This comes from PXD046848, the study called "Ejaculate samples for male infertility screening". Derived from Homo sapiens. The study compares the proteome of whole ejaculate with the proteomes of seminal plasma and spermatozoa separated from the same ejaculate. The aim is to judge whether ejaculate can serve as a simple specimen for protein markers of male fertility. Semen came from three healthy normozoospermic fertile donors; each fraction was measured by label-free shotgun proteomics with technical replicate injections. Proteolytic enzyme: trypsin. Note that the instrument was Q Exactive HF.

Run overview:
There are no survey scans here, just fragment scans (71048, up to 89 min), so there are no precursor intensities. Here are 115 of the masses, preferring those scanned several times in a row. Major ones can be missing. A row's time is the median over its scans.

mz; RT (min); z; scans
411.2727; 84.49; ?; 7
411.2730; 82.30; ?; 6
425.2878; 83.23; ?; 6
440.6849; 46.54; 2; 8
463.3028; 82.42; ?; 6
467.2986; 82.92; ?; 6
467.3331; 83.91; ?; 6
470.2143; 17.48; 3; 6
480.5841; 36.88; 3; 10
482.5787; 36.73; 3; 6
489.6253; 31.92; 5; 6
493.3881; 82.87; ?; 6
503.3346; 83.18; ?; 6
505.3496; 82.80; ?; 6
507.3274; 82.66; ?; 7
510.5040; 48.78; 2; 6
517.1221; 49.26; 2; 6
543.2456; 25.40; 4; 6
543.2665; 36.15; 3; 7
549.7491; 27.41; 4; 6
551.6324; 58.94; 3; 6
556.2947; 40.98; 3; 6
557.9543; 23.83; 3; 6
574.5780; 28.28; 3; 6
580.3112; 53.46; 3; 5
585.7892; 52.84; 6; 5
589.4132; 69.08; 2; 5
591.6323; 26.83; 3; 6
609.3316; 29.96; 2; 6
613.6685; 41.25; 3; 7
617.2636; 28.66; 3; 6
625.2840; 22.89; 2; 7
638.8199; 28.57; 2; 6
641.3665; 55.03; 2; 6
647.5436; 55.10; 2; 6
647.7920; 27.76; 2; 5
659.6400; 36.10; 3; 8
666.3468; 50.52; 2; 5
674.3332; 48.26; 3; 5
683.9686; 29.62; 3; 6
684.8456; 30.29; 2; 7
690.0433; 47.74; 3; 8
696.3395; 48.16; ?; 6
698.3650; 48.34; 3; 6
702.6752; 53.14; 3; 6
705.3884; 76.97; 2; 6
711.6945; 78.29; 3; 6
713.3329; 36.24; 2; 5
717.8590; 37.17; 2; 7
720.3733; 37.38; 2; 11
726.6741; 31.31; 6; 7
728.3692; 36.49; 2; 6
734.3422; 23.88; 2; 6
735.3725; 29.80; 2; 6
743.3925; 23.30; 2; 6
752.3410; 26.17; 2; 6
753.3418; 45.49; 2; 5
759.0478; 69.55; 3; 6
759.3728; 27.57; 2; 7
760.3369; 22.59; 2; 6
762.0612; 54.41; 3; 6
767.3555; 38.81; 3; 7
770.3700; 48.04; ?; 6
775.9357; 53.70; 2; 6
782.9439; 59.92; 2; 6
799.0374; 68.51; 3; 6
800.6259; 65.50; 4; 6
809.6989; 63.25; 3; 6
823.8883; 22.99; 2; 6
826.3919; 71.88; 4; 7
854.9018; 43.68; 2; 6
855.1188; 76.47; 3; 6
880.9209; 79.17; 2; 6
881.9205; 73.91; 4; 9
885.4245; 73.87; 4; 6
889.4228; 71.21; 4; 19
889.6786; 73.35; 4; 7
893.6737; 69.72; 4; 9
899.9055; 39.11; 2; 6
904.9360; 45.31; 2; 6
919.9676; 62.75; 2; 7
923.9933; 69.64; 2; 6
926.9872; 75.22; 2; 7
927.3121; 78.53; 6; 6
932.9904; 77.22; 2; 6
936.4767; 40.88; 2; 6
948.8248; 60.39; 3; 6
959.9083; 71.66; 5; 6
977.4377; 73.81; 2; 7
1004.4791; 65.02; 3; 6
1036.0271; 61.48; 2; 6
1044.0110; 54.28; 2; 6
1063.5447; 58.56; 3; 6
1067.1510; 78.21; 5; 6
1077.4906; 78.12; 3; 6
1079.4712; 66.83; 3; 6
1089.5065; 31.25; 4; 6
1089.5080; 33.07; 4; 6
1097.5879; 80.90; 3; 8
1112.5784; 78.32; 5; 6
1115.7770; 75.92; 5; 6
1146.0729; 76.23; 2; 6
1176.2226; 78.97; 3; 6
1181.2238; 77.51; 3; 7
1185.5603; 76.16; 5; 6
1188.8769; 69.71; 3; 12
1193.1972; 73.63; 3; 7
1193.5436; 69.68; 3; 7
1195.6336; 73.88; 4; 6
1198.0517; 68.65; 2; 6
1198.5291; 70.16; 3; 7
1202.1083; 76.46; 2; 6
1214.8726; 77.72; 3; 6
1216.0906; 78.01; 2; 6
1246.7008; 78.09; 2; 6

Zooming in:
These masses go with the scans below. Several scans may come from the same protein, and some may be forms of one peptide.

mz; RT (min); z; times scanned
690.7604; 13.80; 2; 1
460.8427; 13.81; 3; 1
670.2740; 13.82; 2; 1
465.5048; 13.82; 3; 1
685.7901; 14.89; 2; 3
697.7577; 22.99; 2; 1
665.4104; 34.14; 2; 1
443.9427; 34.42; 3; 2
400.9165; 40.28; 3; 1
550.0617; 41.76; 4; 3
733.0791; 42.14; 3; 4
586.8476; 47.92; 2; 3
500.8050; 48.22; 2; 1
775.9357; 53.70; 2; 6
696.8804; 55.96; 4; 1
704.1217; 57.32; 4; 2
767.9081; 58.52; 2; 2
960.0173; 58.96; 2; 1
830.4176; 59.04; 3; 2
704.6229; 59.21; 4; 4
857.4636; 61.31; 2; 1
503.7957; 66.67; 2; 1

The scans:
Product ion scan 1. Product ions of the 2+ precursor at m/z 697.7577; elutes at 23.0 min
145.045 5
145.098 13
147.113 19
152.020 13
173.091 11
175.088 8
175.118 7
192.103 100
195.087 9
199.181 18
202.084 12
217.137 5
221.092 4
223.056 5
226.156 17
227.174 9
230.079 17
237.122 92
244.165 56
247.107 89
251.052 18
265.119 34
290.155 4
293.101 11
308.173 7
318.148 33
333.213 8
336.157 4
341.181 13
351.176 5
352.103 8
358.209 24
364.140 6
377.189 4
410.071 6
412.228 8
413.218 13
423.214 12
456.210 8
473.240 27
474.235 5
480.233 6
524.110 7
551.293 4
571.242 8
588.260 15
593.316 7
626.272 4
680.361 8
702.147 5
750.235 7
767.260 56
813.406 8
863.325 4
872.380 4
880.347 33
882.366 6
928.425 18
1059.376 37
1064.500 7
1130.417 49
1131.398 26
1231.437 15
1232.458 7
Ranked matches: {"YTAC[+57.0215]LC[+57.0215]DDNPK with a potassium ion in place of a proton (+37.956 Da) (unlocalised)": "probable, 90%"}
Protein: Prolactin-inducible protein (PIP, P12273)
Explained peaks:
int TA-CO: 145.098
y1: 147.113
int TA: 173.091
int DN-CO: 202.084
y2-H2O: 226.156
int DN: 230.079
a2: 237.122
y2: 244.165
b2-H2O: 247.107
b2: 265.119
b3-H2O: 318.148
b3: 336.157
y3-NH3: 341.181
y3: 358.209
y4-NH3: 456.210
y4: 473.240
y8: 1059.376
y9: 1130.417
y10: 1231.437

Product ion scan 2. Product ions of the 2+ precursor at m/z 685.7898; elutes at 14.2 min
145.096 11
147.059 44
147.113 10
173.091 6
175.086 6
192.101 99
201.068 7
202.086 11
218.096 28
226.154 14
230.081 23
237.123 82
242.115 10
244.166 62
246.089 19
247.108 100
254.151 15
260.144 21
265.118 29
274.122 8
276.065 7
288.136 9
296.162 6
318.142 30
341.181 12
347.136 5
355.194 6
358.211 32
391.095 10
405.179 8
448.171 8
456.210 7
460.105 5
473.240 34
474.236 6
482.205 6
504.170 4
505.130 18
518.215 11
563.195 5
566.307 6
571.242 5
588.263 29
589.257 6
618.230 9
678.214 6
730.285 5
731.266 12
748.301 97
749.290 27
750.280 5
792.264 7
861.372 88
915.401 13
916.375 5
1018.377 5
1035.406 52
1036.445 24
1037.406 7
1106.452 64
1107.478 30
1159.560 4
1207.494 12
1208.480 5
Relative to scan 1, the neutral mass is about 23.94 Da lighter. Shared peaks include that scan's b2, y1, y2, y3 and y4. Shifted by that mass: scan 1's y10 to 1207.494.
Ranked matches: {"YTAC[+71.0371]LC[+57.0215]DDNPK": "probable, 90%"}
Protein: Prolactin-inducible protein (PIP, P12273)
Explained peaks:
int TA-CO: 145.096
y1: 147.113
int TA: 173.091
int AC[+71.0371]-CO: 218.096
y2-H2O: 226.154
a2: 237.123
y2: 244.166
int AC[+71.0371]: 246.089
b2-H2O: 247.108
int C[+71.0371]L-CO: 260.144
b2: 265.118
int LC[+57.0215]: 274.122
int C[+57.0215]D: 276.065
int C[+71.0371]L: 288.136
b3-H2O: 318.142
y3-NH3: 341.181
int TAC[+71.0371]: 347.136
y3: 358.211
int C[+57.0215]DD: 391.095
int C[+71.0371]LC[+57.0215]: 448.171
y4-NH3: 456.210
y4: 473.240
y8(2+): 518.215
int C[+71.0371]LC[+57.0215]D: 563.195
y5-NH3: 571.242
y5: 588.263
y6-H2O: 730.285
y6-NH3: 731.266
y6: 748.301
y7: 861.372
y8-NH3: 1018.377
y8: 1035.406
y9: 1106.452
y10: 1207.494

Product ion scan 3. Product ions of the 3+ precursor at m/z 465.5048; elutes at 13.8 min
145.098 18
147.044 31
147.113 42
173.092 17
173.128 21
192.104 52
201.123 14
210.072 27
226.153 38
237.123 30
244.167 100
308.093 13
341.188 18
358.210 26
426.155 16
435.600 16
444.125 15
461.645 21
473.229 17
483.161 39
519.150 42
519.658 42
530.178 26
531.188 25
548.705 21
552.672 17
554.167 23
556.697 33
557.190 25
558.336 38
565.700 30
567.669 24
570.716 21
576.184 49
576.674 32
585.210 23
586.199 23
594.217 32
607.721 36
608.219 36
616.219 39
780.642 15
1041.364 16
Same neutral mass as scan 1, at another charge, but 9 min earlier. A modification may sit on another residue here, which would move the fragments between the two sites. The peaks in common include scan 1's y1, y2, y3 and y4.
Ranked matches: {"YTAC[+57.0215]LC[+57.0215]DDNPK + a calcium ion in place of two protons (+37.947 Da) (site open)": "probable, 90%"}
Protein: Prolactin-inducible protein (PIP, P12273)
Explained peaks:
y1: 147.113
y4(2+): 237.123
y2: 244.167
y3-NH3: 341.188
y3: 358.210
y4: 473.229
y8(2+): 530.178
y9-H2O(2+): 556.697
y9-NH3(2+): 557.190
y9(2+): 565.700
y10-NH3(2+): 607.721
y10-NH3(2+) 13C: 608.219
y10(2+): 616.219
y8-H2O: 1041.364

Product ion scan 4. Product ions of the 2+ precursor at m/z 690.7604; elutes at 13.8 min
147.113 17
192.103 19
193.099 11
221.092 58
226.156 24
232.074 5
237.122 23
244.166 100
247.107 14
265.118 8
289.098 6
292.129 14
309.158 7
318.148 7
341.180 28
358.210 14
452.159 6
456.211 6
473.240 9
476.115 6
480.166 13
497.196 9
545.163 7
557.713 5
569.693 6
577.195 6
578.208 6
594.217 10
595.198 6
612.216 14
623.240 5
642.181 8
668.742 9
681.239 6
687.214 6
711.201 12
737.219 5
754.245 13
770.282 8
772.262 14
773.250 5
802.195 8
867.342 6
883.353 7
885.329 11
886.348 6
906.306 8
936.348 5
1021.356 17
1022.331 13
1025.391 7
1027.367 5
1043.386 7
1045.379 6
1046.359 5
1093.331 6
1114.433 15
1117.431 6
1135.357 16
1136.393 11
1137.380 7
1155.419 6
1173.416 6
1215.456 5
Compared with scan 2, the neutral mass is about 9.94 Da heavier. Shared peaks include scan 2's b2, y1, y2 and y3.
Ranked matches: {"YTAC[+57.0215]LC[+57.0215]DDNPK plus an aluminium ion in place of three protons (+23.958 Da), site not determined": "probable, 90%"}
Protein: Prolactin-inducible protein (PIP, P12273)
Explained peaks:
y1: 147.113
y2-H2O: 226.156
int AC[+57.0215]: 232.074
a2: 237.122
y2: 244.166
b2-H2O: 247.107
b2: 265.118
b3-H2O: 318.148
y3-NH3: 341.180
y3: 358.210
y4-NH3: 480.166
y4: 497.196
y5-H2O: 594.217
y5-NH3: 595.198
y5: 612.216
y6-H2O: 754.245
y6: 772.262
y7: 885.329
y8-H2O: 1027.367
y8: 1045.379

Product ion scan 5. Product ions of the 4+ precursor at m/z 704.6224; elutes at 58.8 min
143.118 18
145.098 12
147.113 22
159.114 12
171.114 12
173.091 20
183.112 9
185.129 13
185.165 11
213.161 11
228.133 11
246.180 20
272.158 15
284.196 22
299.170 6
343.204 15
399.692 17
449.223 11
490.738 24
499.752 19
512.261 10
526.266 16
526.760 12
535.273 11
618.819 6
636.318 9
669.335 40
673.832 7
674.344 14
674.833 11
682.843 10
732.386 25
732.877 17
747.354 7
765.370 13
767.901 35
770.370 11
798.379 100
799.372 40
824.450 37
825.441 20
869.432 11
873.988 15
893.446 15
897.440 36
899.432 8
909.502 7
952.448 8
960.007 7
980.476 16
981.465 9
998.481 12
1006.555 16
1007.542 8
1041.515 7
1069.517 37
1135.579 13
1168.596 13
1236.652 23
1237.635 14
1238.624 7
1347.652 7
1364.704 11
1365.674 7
Ranked matches: {"SVRPNDEVTAVLAVQTELKEC[+57.0215]MVVK": "confident, 99%"}
Protein: Prolactin-inducible protein (PIP, P12273)
Explained peaks:
int AV-CO: 143.118
int TA-CO: 145.098
y1: 147.113
a2: 159.114
int AV: 171.114
int TA: 173.091
int LA: 185.129
int VL-CO: 185.165
int VL: 213.161
int VQ: 228.133
y2: 246.180
int VTA: 272.158
int AVL: 284.196
int AVQ: 299.170
b3: 343.204
b7(2+): 399.692
b8(2+): 449.223
b9-H2O(2+): 490.738
b9(2+): 499.752
y13(3+): 512.261
b10-H2O(2+): 526.266
b10-NH3(2+): 526.760
b10(2+): 535.273
y10(2+): 618.819
y5: 636.318
b6: 669.335
y11-H2O(2+): 673.832
y11-NH3(2+): 674.344
y11(2+): 682.843
y12(2+): 732.386
y6-H2O: 747.354
y6: 765.370
y13(2+): 767.901
b7: 798.379
y14(2+): 824.450
y15(2+): 873.988
y7: 893.446
b8: 897.440
y16(2+): 909.502
y17(2+): 960.007
b9-H2O: 980.476
b9-NH3: 981.465
b9: 998.481
y8: 1006.555
b10: 1069.517
y9: 1135.579
b11: 1168.596
y10: 1236.652
y11-NH3: 1347.652
y11: 1364.704

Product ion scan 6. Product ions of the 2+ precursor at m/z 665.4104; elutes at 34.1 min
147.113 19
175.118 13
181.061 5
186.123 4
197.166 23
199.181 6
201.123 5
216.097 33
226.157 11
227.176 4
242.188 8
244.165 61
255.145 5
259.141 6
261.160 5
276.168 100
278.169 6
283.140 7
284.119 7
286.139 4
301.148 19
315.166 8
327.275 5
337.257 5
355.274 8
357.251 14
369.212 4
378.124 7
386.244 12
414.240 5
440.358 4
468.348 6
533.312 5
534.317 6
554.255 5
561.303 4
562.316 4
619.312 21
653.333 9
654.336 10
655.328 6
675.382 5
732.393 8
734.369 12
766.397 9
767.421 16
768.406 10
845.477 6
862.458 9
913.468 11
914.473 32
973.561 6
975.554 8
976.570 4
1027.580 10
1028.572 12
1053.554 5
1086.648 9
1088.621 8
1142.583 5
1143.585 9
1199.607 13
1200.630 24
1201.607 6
Ranked matches: {"KIIIKN[+0.9840]FDIPK": "probable, 95%"}
Protein: Prolactin-inducible protein (PIP, P12273)
Explained peaks:
y1: 147.113
y2-H2O: 226.157
b2: 242.188
y2: 244.165
a3: 327.275
b3-H2O: 337.257
b3: 355.274
y3: 357.251
a4: 440.358
b4: 468.348
y6: 734.369
y7: 862.458
b8: 973.561
y8: 975.554
b9: 1086.648
y9: 1088.621

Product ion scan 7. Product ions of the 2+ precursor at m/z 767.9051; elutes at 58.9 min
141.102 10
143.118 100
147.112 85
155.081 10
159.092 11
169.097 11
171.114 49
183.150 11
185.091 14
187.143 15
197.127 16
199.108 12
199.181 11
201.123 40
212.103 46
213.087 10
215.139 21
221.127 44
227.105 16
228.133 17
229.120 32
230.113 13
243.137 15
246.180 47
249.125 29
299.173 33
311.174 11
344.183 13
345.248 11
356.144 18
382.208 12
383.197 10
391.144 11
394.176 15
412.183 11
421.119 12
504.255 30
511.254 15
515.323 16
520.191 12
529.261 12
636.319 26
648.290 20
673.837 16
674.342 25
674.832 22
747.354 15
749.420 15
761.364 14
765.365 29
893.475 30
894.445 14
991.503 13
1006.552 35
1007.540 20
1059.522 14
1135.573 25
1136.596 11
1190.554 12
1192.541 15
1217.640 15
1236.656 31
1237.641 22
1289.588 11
Relative to scan 5, this peptide measures about 1280.66 Da lighter. Shared peaks include that scan's y1, y2, y5, y6, y8, y9 and y10.
Ranked matches: {"AVQTELKEC[+57.0215]MVVK": "confident, 99%"}
Protein: Prolactin-inducible protein (PIP, P12273)
Explained peaks:
a2: 143.118
y1: 147.112
b2: 171.114
int QT-H2O: 212.103
int EL-CO: 215.139
int VQ: 228.133
int QT: 230.113
int EL: 243.137
y2: 246.180
b3: 299.173
int TEL: 344.183
y3: 345.248
b4-H2O: 382.208
b4-NH3: 383.197
int C[+57.0215]MV: 391.144
int EC[+57.0215]M: 421.119
b5-H2O: 511.254
int EC[+57.0215]MV: 520.191
b5: 529.261
y5: 636.319
y11-H2O(2+): 673.837
y11-NH3(2+): 674.342
y6-H2O: 747.354
y6: 765.365
y7: 893.475
y8: 1006.552
b9: 1059.522
y9: 1135.573
b10: 1190.554
y10: 1236.656

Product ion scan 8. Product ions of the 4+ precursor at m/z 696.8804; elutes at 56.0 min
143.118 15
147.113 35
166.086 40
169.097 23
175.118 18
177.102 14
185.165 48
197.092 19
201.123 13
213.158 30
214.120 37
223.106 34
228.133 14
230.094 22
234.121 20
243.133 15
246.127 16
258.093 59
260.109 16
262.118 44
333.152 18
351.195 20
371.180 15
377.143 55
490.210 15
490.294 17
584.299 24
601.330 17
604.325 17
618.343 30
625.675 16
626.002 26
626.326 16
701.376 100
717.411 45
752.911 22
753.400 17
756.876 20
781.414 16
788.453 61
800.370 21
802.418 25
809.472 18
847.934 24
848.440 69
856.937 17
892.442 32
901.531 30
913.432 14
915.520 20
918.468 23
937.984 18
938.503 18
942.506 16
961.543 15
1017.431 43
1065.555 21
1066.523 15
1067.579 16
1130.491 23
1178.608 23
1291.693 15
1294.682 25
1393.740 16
Ranked matches: {"NFDIPKSVRPNDEVTAVLAVQTELK picked at isotope +1": "confident, 99%"}
Protein: Prolactin-inducible protein (PIP, P12273)
Explained peaks:
y1: 147.113
a2: 234.121
b2: 262.118
b3: 377.143
y4: 490.294
y5-NH3: 601.330
y5: 618.343
b11-NH3(2+): 626.326
y6: 717.411
b13(2+): 756.876
y7: 788.453
b7: 802.418
b15-H2O(2+): 847.934
b15-H2O(2+) 13C: 848.440
b15(2+): 856.937
b16(2+): 892.442
y8: 901.531

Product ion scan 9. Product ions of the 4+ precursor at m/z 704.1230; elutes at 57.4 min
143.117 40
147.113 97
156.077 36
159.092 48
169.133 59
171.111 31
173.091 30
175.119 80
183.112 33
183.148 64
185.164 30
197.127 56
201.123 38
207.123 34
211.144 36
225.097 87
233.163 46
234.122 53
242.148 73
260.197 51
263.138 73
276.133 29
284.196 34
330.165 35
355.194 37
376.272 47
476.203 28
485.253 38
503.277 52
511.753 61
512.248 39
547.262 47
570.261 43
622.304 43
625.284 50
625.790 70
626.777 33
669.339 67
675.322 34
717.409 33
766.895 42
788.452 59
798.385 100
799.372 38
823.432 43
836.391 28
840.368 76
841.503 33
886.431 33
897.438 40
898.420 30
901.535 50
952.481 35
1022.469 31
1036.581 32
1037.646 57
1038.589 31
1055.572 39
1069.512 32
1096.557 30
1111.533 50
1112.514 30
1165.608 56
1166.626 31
Ranked matches: {"SVRPNDEVTAVLAVQT[-18.0106]ELKEC[+57.0215]M[+15.9949]VVK": "unlikely, 15%", "SVRPNDEVTAVLAVQTE[-18.0106]LKEC[+57.0215]M[+15.9949]VVK": "unlikely, 10%", "SVRPNDEVTAVLAVQTELKE[-18.0106]C[+57.0215]M[+15.9949]VVK": "unlikely, 10%"}
Protein: Prolactin-inducible protein (PIP, P12273), if the peptide is right
Explained peaks, assuming the first:
y1: 147.113
b6: 669.339
y13(2+): 766.895
b7: 798.385
y14(2+): 823.432
b8: 897.438
b10: 1069.512

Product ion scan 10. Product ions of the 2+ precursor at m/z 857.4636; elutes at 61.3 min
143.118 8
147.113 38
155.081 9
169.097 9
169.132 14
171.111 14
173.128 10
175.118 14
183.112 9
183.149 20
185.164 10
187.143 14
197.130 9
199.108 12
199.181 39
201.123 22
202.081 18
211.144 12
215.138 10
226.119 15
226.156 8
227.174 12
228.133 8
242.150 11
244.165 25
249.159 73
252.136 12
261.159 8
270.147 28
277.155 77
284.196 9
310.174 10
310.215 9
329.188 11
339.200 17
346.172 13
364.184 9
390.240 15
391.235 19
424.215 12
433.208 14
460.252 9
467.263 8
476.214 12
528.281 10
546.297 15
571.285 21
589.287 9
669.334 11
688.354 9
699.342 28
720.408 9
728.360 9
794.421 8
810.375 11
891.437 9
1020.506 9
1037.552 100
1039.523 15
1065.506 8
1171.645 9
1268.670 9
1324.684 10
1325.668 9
Ranked matches: {"YLISSIPLQGAFNYK": "confident, 99%"}
Protein: Prolactin-inducible protein (PIP, P12273)
Explained peaks:
y1: 147.113
a2: 249.159
b2: 277.155
y2: 310.174
int PLQ: 339.200
b3: 390.240
y3: 424.215
int PLQGA: 467.263
b5-H2O: 546.297
y4: 571.285
y6: 699.342
y7-NH3: 810.375
y9-NH3: 1020.506
y9: 1037.552
y12: 1324.684

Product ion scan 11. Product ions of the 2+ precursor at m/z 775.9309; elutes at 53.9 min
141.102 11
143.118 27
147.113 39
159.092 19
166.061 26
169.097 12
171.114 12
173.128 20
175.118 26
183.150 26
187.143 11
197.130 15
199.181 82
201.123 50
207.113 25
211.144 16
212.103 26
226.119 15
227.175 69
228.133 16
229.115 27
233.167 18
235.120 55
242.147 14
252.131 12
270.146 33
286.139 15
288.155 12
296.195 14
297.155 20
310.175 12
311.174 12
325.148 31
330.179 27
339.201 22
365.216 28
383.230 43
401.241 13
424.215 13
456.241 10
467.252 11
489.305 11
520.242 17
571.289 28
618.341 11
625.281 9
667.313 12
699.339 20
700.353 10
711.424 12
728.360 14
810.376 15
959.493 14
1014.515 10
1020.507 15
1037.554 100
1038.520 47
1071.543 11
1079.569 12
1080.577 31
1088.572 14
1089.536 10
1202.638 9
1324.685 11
Against scan 10, this peptide measures about 163.07 Da lighter. Shared peaks include scan 10's y1, y2, y3, y4, y6, y9 and y12. Moved by the same mass: scan 10's b3 to 227.175 (b2 here).
Ranked matches: {"LISSIPLQGAFNYK": "confident, 99%"}
Protein: Prolactin-inducible protein (PIP, P12273)
Explained peaks:
y1: 147.113
a2: 199.181
b2: 227.175
int ISS-H2O: 270.146
int ISS: 288.155
b3-H2O: 296.195
y2: 310.175
int PLQ: 339.201
b4-H2O: 383.230
b4: 401.241
y3: 424.215
y4: 571.289
y6: 699.339
y7-NH3: 810.376
y9-NH3: 1020.507
y9: 1037.554
y12: 1324.685

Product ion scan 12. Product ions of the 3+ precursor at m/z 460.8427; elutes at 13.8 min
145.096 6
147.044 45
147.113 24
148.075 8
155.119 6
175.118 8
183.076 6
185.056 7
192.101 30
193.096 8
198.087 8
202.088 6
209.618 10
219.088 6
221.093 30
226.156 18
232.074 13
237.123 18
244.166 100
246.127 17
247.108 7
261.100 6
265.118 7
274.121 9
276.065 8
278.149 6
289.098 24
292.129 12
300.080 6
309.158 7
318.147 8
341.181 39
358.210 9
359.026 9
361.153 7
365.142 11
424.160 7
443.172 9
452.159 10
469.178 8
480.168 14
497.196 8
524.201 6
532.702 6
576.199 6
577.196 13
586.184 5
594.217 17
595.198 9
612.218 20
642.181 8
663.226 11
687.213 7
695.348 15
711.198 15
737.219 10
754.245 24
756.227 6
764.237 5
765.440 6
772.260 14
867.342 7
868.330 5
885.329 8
The same neutral mass as scan 4, at another charge and at about the same time. Shared peaks include that scan's b2, y1, y2, y3, y4, y5, y6 and y7.
Ranked matches: {"YTAC[+57.0215]LC[+57.0215]DDNPK with an aluminium ion in place of three protons (+23.958 Da); the site is not settled": "probable, 90%"}
Protein: Prolactin-inducible protein (PIP, P12273)
Explained peaks:
y1: 147.113
y2-H2O: 226.156
int AC[+57.0215]: 232.074
a2: 237.123
y2: 244.166
int C[+57.0215]L-CO: 246.127
b2-H2O: 247.108
b2: 265.118
int C[+57.0215]L: 274.121
int C[+57.0215]D: 276.065
b3-H2O: 318.147
y3-NH3: 341.181
y3: 358.210
y7(2+): 443.172
y4-NH3: 480.168
y4: 497.196
y5-H2O: 594.217
y5-NH3: 595.198
y5: 612.218
y6-H2O: 754.245
y6: 772.260
y7: 885.329

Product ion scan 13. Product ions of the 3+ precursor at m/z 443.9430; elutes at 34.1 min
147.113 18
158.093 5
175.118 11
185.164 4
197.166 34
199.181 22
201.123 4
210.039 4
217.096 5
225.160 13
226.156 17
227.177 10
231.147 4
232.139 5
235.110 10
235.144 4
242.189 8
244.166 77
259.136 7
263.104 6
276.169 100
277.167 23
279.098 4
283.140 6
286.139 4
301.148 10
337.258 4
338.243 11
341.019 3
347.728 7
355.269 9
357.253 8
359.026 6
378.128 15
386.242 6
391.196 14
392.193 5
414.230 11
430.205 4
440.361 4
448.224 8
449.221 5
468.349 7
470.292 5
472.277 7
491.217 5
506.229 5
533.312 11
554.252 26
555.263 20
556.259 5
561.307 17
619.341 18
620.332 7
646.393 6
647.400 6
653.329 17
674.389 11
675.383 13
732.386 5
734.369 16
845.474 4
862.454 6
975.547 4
The same neutral mass as scan 6, at another charge and at about the same time. Shared peaks include scan 6's b3, b4, y1, y2, y3, y6, y7 and y8.
Ranked matches: {"KIIIKN[+0.9840]FDIPK": "confident, 98%"}
Protein: Prolactin-inducible protein (PIP, P12273)
Explained peaks:
y1: 147.113
b2-NH3: 225.160
y2-H2O: 226.156
b2: 242.189
y2: 244.166
b3-H2O: 337.258
b3-NH3: 338.243
b6-NH3(2+): 347.728
b3: 355.269
y3: 357.253
int N[+0.9840]FD: 378.128
int KN[+0.9840]F: 391.196
a4: 440.361
b4: 468.349
y4: 472.277
y5: 619.341
y6: 734.369
y7: 862.454
y8: 975.547

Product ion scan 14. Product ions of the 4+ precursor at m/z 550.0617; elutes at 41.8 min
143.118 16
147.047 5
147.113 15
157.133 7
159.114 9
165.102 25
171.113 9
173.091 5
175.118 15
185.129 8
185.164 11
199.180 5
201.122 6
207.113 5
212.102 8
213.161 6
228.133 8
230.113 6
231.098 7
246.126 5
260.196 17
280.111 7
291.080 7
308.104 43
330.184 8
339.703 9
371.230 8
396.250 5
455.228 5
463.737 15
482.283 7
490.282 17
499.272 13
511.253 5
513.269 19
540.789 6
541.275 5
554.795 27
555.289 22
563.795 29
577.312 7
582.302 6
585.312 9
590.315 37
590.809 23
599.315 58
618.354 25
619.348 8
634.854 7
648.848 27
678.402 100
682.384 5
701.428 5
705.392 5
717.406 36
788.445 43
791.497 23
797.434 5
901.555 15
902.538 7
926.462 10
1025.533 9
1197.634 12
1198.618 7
Ranked matches: {"KSVRPNDEVTAVLAVQTELK": "confident, 99%"}
Protein: Prolactin-inducible protein (PIP, P12273)
Explained peaks:
int AV-CO: 143.118
y1: 147.113
int LA-CO: 157.133
int AV: 171.113
int TA: 173.091
int LA: 185.129
int VL-CO: 185.164
int VT: 201.122
int PN: 212.102
int VL: 213.161
int VQ: 228.133
int QT: 230.113
int TE: 231.098
y2: 260.196
y3-H2O: 371.230
b8-NH3(2+): 455.228
b8(2+): 463.737
y4: 490.282
b9(2+): 513.269
b10-H2O(2+): 554.795
b10-NH3(2+): 555.289
b10(2+): 563.795
b11-H2O(2+): 590.315
b11-NH3(2+): 590.809
b11(2+): 599.315
y5: 618.354
b12(2+): 648.848
b13(2+): 705.392
y6: 717.406
y7: 788.445
b7: 797.434
b8: 926.462
b9: 1025.533
b11: 1197.634

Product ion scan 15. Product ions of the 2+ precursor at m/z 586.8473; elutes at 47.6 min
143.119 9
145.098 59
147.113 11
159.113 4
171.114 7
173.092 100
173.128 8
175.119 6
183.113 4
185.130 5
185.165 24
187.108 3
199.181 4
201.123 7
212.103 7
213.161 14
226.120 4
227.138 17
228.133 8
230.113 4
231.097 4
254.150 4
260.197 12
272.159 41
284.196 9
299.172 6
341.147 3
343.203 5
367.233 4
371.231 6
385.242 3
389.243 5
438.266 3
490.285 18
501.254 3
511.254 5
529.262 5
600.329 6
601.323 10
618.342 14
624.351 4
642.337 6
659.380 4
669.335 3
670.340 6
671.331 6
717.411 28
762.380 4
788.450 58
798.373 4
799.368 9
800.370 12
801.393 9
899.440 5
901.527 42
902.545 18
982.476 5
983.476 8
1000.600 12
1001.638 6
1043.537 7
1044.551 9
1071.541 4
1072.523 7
Compared with scan 14, this peptide measures about 1024.54 Da lighter. The peaks in common include that scan's y1, y2, y4, y5, y6 and y7. Moved by the same mass: scan 14's b11 to 173.092 (b2 here).
Ranked matches: {"TAVLAVQTELK": "confident, 99%"}
Protein: Prolactin-inducible protein (PIP, P12273)
Explained peaks:
int AV-CO: 143.119
a2: 145.098
y1: 147.113
int AV: 171.114
b2: 173.092
int QT-H2O: 212.103
int VQ: 228.133
int QT: 230.113
int TE: 231.097
b3-H2O: 254.150
y2: 260.197
b3: 272.159
int AVL: 284.196
int AVQ: 299.172
b4-H2O: 367.233
y3-H2O: 371.231
b4: 385.242
y3: 389.243
b5-H2O: 438.266
y4: 490.285
y5-H2O: 600.329
y5-NH3: 601.323
y5: 618.342
y6: 717.411
y7: 788.450
y8: 901.527
y9: 1000.600

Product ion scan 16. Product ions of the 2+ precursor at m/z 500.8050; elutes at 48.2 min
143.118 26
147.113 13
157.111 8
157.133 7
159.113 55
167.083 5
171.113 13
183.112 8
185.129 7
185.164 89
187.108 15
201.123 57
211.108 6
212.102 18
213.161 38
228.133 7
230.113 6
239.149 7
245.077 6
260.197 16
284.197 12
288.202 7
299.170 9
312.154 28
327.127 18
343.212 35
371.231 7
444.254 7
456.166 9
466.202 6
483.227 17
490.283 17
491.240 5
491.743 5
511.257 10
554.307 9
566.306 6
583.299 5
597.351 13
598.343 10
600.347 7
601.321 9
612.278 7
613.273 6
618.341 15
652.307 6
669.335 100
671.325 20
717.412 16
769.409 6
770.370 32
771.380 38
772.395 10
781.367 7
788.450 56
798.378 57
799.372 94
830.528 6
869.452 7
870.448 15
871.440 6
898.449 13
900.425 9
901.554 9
Compared with scan 15, the neutral mass is about 172.08 Da lighter. Shared peaks include scan 15's y1, y2, y4, y5, y6 and y7. Shifted by that mass: that scan's b4 to 213.161 (b2 here).
Ranked matches: {"VLAVQTELK": "confident, 99%"}
Protein: Prolactin-inducible protein (PIP, P12273)
Explained peaks:
y1: 147.113
a2: 185.164
b2: 213.161
y2: 260.197
b3: 284.197
int AVQ: 299.170
y3-H2O: 371.231
y4: 490.283
y5-NH3: 601.321
y5: 618.341
y6: 717.412
y7: 788.450

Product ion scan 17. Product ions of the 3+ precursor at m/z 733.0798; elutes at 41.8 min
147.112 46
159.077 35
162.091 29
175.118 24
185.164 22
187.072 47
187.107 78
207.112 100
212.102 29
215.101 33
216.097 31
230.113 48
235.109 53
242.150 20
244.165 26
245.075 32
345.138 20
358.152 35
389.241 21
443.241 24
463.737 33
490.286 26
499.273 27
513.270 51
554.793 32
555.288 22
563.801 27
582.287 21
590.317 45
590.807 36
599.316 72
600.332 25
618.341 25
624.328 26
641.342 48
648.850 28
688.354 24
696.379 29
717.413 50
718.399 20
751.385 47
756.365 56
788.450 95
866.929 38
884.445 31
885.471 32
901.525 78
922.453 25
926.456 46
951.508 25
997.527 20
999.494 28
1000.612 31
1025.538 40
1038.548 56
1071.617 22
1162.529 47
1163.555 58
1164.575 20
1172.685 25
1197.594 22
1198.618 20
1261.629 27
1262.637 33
Same neutral mass as scan 14, at another charge and at about the same time. Recurring here: scan 14's b10(2+), b11(2+), b12(2+), y1, y4, y5, y6 and y7.
Ranked matches: {"KSVRPNDEVTAVLAVQTELK": "confident, 99%"}
Protein: Prolactin-inducible protein (PIP, P12273)
Explained peaks:
y1: 147.112
y3: 389.241
b8(2+): 463.737
y4: 490.286
b9(2+): 513.270
b10-H2O(2+): 554.793
b10-NH3(2+): 555.288
b10(2+): 563.801
b11-H2O(2+): 590.317
b11-NH3(2+): 590.807
b11(2+): 599.316
y5-H2O: 600.332
y5: 618.341
b12(2+): 648.850
b13-H2O(2+): 696.379
y6: 717.413
y7: 788.450
y8: 901.525
b8: 926.456
y9: 1000.612
b9: 1025.538
y11: 1172.685

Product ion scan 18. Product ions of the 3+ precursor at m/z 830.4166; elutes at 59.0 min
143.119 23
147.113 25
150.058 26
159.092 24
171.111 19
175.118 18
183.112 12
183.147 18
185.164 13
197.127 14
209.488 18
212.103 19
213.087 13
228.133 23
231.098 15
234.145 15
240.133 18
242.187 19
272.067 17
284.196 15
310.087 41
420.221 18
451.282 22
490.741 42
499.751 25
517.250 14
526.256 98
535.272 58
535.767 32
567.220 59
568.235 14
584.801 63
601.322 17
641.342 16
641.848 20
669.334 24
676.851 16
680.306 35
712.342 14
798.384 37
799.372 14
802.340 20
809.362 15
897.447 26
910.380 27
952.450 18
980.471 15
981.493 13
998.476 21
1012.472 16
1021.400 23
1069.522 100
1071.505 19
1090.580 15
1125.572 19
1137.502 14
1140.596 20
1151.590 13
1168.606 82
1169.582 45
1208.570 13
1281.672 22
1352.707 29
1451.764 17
Compared with scan 5, this peptide measures about 326.23 Da lighter. The peaks in common include that scan's b6, b7, b8, b9, b9(2+), b10, b10(2+) and b11. Shifted by that mass: scan 5's y5 to 310.087 (y2 here), y7 to 567.220 (y4 here), y9 to 809.362 (y6 here).
Ranked matches: {"SVRPNDEVTAVLAVQTELKEC[+57.0215]M": "confident, 99%"}
Protein: Prolactin-inducible protein (PIP, P12273)
Explained peaks:
int AV-CO: 143.119
y1: 150.058
int AV: 171.111
int PN: 212.103
int TE-H2O: 213.087
int VQ: 228.133
int TE: 231.098
int LK: 242.187
int AVL: 284.196
y2: 310.087
b9-H2O(2+): 490.741
b9(2+): 499.751
b10-H2O(2+): 526.256
b10(2+): 535.272
y4: 567.220
b11(2+): 584.801
b12(2+): 641.342
b12(2+) 13C: 641.848
b6: 669.334
b13(2+): 676.851
y5: 680.306
b7: 798.384
y6: 809.362
b8: 897.447
b9-H2O: 980.471
b9: 998.476
b10: 1069.522
b20(2+): 1090.580
a11: 1140.596
b11-NH3: 1151.590
b11: 1168.606
y10: 1208.570
b12: 1281.672
b13: 1352.707
b14: 1451.764

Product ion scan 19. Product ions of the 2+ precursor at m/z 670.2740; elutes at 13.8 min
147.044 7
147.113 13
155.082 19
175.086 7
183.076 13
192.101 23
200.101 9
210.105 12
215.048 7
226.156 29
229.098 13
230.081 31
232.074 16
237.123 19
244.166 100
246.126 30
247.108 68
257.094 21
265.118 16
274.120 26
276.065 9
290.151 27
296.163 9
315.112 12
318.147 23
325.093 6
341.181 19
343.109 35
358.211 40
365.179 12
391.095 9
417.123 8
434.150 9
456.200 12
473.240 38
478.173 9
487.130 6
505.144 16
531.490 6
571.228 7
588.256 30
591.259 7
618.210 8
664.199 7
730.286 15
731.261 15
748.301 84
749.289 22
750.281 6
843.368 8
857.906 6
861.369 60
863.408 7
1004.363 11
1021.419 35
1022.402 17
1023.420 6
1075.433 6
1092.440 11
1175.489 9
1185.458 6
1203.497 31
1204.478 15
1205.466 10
Ranked matches: no peptide assigned

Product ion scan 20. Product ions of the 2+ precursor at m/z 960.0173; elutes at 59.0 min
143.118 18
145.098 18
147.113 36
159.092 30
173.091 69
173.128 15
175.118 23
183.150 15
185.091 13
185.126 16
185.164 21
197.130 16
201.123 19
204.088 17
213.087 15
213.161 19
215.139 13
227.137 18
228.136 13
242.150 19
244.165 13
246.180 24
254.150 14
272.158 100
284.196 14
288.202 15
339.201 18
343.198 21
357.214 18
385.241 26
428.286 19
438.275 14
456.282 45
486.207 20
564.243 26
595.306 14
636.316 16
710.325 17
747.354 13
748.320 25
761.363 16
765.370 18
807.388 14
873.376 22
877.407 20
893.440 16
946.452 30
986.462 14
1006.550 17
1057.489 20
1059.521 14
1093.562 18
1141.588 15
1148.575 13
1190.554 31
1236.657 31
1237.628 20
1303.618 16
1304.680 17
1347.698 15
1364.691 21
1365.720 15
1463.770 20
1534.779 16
Against scan 7, this peptide measures about 384.22 Da heavier. The peaks in common include that scan's y1, y2, y5, y6, y8 and y10.
Ranked matches: {"TAVLAVQTELKEC[+57.0215]MVVK": "confident, 99%"}
Protein: Prolactin-inducible protein (PIP, P12273)
Explained peaks:
a2: 145.098
y1: 147.113
b2: 173.091
a3: 244.165
y2: 246.180
b3-H2O: 254.150
b3: 272.158
int AVL: 284.196
b4: 385.241
a5: 428.286
b5-H2O: 438.275
b5: 456.282
y5: 636.316
y6-H2O: 747.354
y6: 765.370
y8: 1006.550
y10: 1236.657
y11: 1364.691
y12: 1463.770
y13: 1534.779

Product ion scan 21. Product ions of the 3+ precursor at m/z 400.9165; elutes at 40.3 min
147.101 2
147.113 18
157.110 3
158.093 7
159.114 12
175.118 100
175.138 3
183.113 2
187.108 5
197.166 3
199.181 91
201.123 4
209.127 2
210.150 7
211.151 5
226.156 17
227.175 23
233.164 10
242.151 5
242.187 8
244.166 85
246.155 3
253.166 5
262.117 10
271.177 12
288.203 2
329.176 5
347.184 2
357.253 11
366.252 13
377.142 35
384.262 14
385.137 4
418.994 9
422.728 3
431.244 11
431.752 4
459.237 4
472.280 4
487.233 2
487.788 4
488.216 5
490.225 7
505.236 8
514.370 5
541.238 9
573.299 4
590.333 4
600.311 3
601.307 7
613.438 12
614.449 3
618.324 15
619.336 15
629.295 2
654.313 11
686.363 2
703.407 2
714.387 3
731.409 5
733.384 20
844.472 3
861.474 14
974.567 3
Against scan 6, this peptide measures about 129.08 Da lighter. Shared peaks include scan 6's y1, y2 and y3. Moved by the same mass: scan 6's y7 to 733.384 (y6 here).
Ranked matches: {"IIIKNFDIPK": "confident, 99%"}
Protein: Prolactin-inducible protein (PIP, P12273)
Explained peaks:
y1: 147.113
a2: 199.181
y2-H2O: 226.156
b2: 227.175
int IK: 242.187
y2: 244.166
int NF: 262.117
y3: 357.253
y7-NH3(2+): 422.728
y7(2+): 431.244
y4: 472.280
y8(2+): 487.788
y6: 733.384
y7: 861.474
y8: 974.567

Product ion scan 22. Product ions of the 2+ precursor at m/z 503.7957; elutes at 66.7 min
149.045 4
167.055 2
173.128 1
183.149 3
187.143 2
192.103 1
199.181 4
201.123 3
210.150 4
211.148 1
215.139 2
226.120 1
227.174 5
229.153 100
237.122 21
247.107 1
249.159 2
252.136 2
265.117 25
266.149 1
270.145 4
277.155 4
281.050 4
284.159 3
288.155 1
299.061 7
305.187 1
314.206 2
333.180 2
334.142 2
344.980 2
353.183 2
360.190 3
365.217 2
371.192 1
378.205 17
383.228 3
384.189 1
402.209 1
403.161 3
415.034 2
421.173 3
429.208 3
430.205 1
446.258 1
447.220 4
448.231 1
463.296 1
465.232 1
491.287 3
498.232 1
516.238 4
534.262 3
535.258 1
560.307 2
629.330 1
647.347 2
Ranked matches: {"TYLISSIPL": "probable, 95%"}
Protein: Prolactin-inducible protein (PIP, P12273)
Explained peaks:
int IS-CO: 173.128
int LI-CO: 199.181
int IS: 201.123
int LI: 227.174
y2: 229.153
a2: 237.122
b2-H2O: 247.107
int YL-CO: 249.159
b2: 265.117
int ISS-H2O: 270.145
int YL: 277.155
int ISS: 288.155
int LIS: 314.206
b3-H2O: 360.190
b3: 378.205
b4: 491.287
b5-H2O: 560.307
b6-H2O: 647.347

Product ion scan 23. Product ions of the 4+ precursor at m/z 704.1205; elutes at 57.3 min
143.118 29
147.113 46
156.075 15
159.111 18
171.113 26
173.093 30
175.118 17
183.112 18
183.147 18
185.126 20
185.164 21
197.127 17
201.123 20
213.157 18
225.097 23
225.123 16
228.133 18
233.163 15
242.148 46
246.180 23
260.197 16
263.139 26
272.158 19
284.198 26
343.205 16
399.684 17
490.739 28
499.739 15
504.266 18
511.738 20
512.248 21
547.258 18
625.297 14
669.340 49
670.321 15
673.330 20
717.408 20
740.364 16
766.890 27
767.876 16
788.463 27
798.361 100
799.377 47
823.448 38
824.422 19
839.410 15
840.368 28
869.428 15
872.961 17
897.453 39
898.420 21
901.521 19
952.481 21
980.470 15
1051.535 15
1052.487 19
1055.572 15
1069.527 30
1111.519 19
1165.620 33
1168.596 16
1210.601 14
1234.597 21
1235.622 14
Ranked matches: {"SVRPNDEVTAVLAVQT[-18.0106]ELKEC[+57.0215]M[+15.9949]VVK": "unlikely, 15%", "SVRPNDEVTAVLAVQTE[-18.0106]LKEC[+57.0215]M[+15.9949]VVK": "unlikely, 10%", "SVRPNDEVTAVLAVQTELKE[-18.0106]C[+57.0215]M[+15.9949]VVK": "unlikely, 10%"}
Protein: Prolactin-inducible protein (PIP, P12273), if the peptide is right
Explained peaks, assuming the first:
y1: 147.113
a2: 159.111
y2: 246.180
int VTA: 272.158
int AVL: 284.198
b3: 343.205
b7(2+): 399.684
b9-H2O(2+): 490.739
b9(2+): 499.739
b6: 669.340
y11-NH3(2+): 673.330
y13(2+): 766.890
b7: 798.361
y14(2+): 823.448
y22(3+): 824.422
y15(2+): 872.961
b8: 897.453
b9-H2O: 980.470
b10-H2O: 1051.535
b10-NH3: 1052.487
b10: 1069.527
b11: 1168.596
y10: 1234.597

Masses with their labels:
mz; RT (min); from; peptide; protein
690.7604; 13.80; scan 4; YTAC[+57.0215]LC[+57.0215]DDNPK with an aluminium ion in place of three protons (+23.958 Da) (unlocalised); PIP
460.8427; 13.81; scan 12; YTAC[+57.0215]LC[+57.0215]DDNPK, carrying an aluminium ion in place of three protons (+23.958 Da) at an undetermined site; PIP
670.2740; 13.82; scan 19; unlabelled; -
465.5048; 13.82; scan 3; YTAC[+57.0215]LC[+57.0215]DDNPK with a calcium ion in place of two protons (+37.947 Da); the site is not settled; PIP
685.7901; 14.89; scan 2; YTAC[+71.0371]LC[+57.0215]DDNPK; PIP
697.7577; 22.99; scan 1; YTAC[+57.0215]LC[+57.0215]DDNPK with a potassium ion in place of a proton (+37.956 Da); the site is not settled; PIP
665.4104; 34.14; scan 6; KIIIKN[+0.9840]FDIPK; PIP
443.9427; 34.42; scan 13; KIIIKN[+0.9840]FDIPK; PIP
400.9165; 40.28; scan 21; IIIKNFDIPK; PIP
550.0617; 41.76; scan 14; KSVRPNDEVTAVLAVQTELK; PIP
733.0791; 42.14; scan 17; KSVRPNDEVTAVLAVQTELK; PIP
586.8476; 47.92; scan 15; TAVLAVQTELK; PIP
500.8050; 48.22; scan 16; VLAVQTELK; PIP
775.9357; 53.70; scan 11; LISSIPLQGAFNYK; PIP
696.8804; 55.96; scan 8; NFDIPKSVRPNDEVTAVLAVQTELK picked at isotope +1; PIP
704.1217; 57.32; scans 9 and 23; SVRPNDEVTAVLAVQT[-18.0106]ELKEC[+57.0215]M[+15.9949]VVK (only a guess); PIP, if the peptide is right
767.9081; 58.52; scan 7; AVQTELKEC[+57.0215]MVVK; PIP
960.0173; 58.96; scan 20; TAVLAVQTELKEC[+57.0215]MVVK; PIP
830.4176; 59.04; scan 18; SVRPNDEVTAVLAVQTELKEC[+57.0215]M; PIP
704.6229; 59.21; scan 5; SVRPNDEVTAVLAVQTELKEC[+57.0215]MVVK; PIP
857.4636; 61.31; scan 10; YLISSIPLQGAFNYK; PIP
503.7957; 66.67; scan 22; TYLISSIPL; PIP

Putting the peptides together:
- Scans 1, 2, 3, 4, 5, 6, 7, 8, 10, 11, 12, 13, 14, 15, 16, 17, 18, 20, 21 and 22: 14 peptides of Prolactin-inducible protein (PIP, P12273). These scans cover residues 34-96 of its 146 residues. Scans 9 and 23 may belong here too.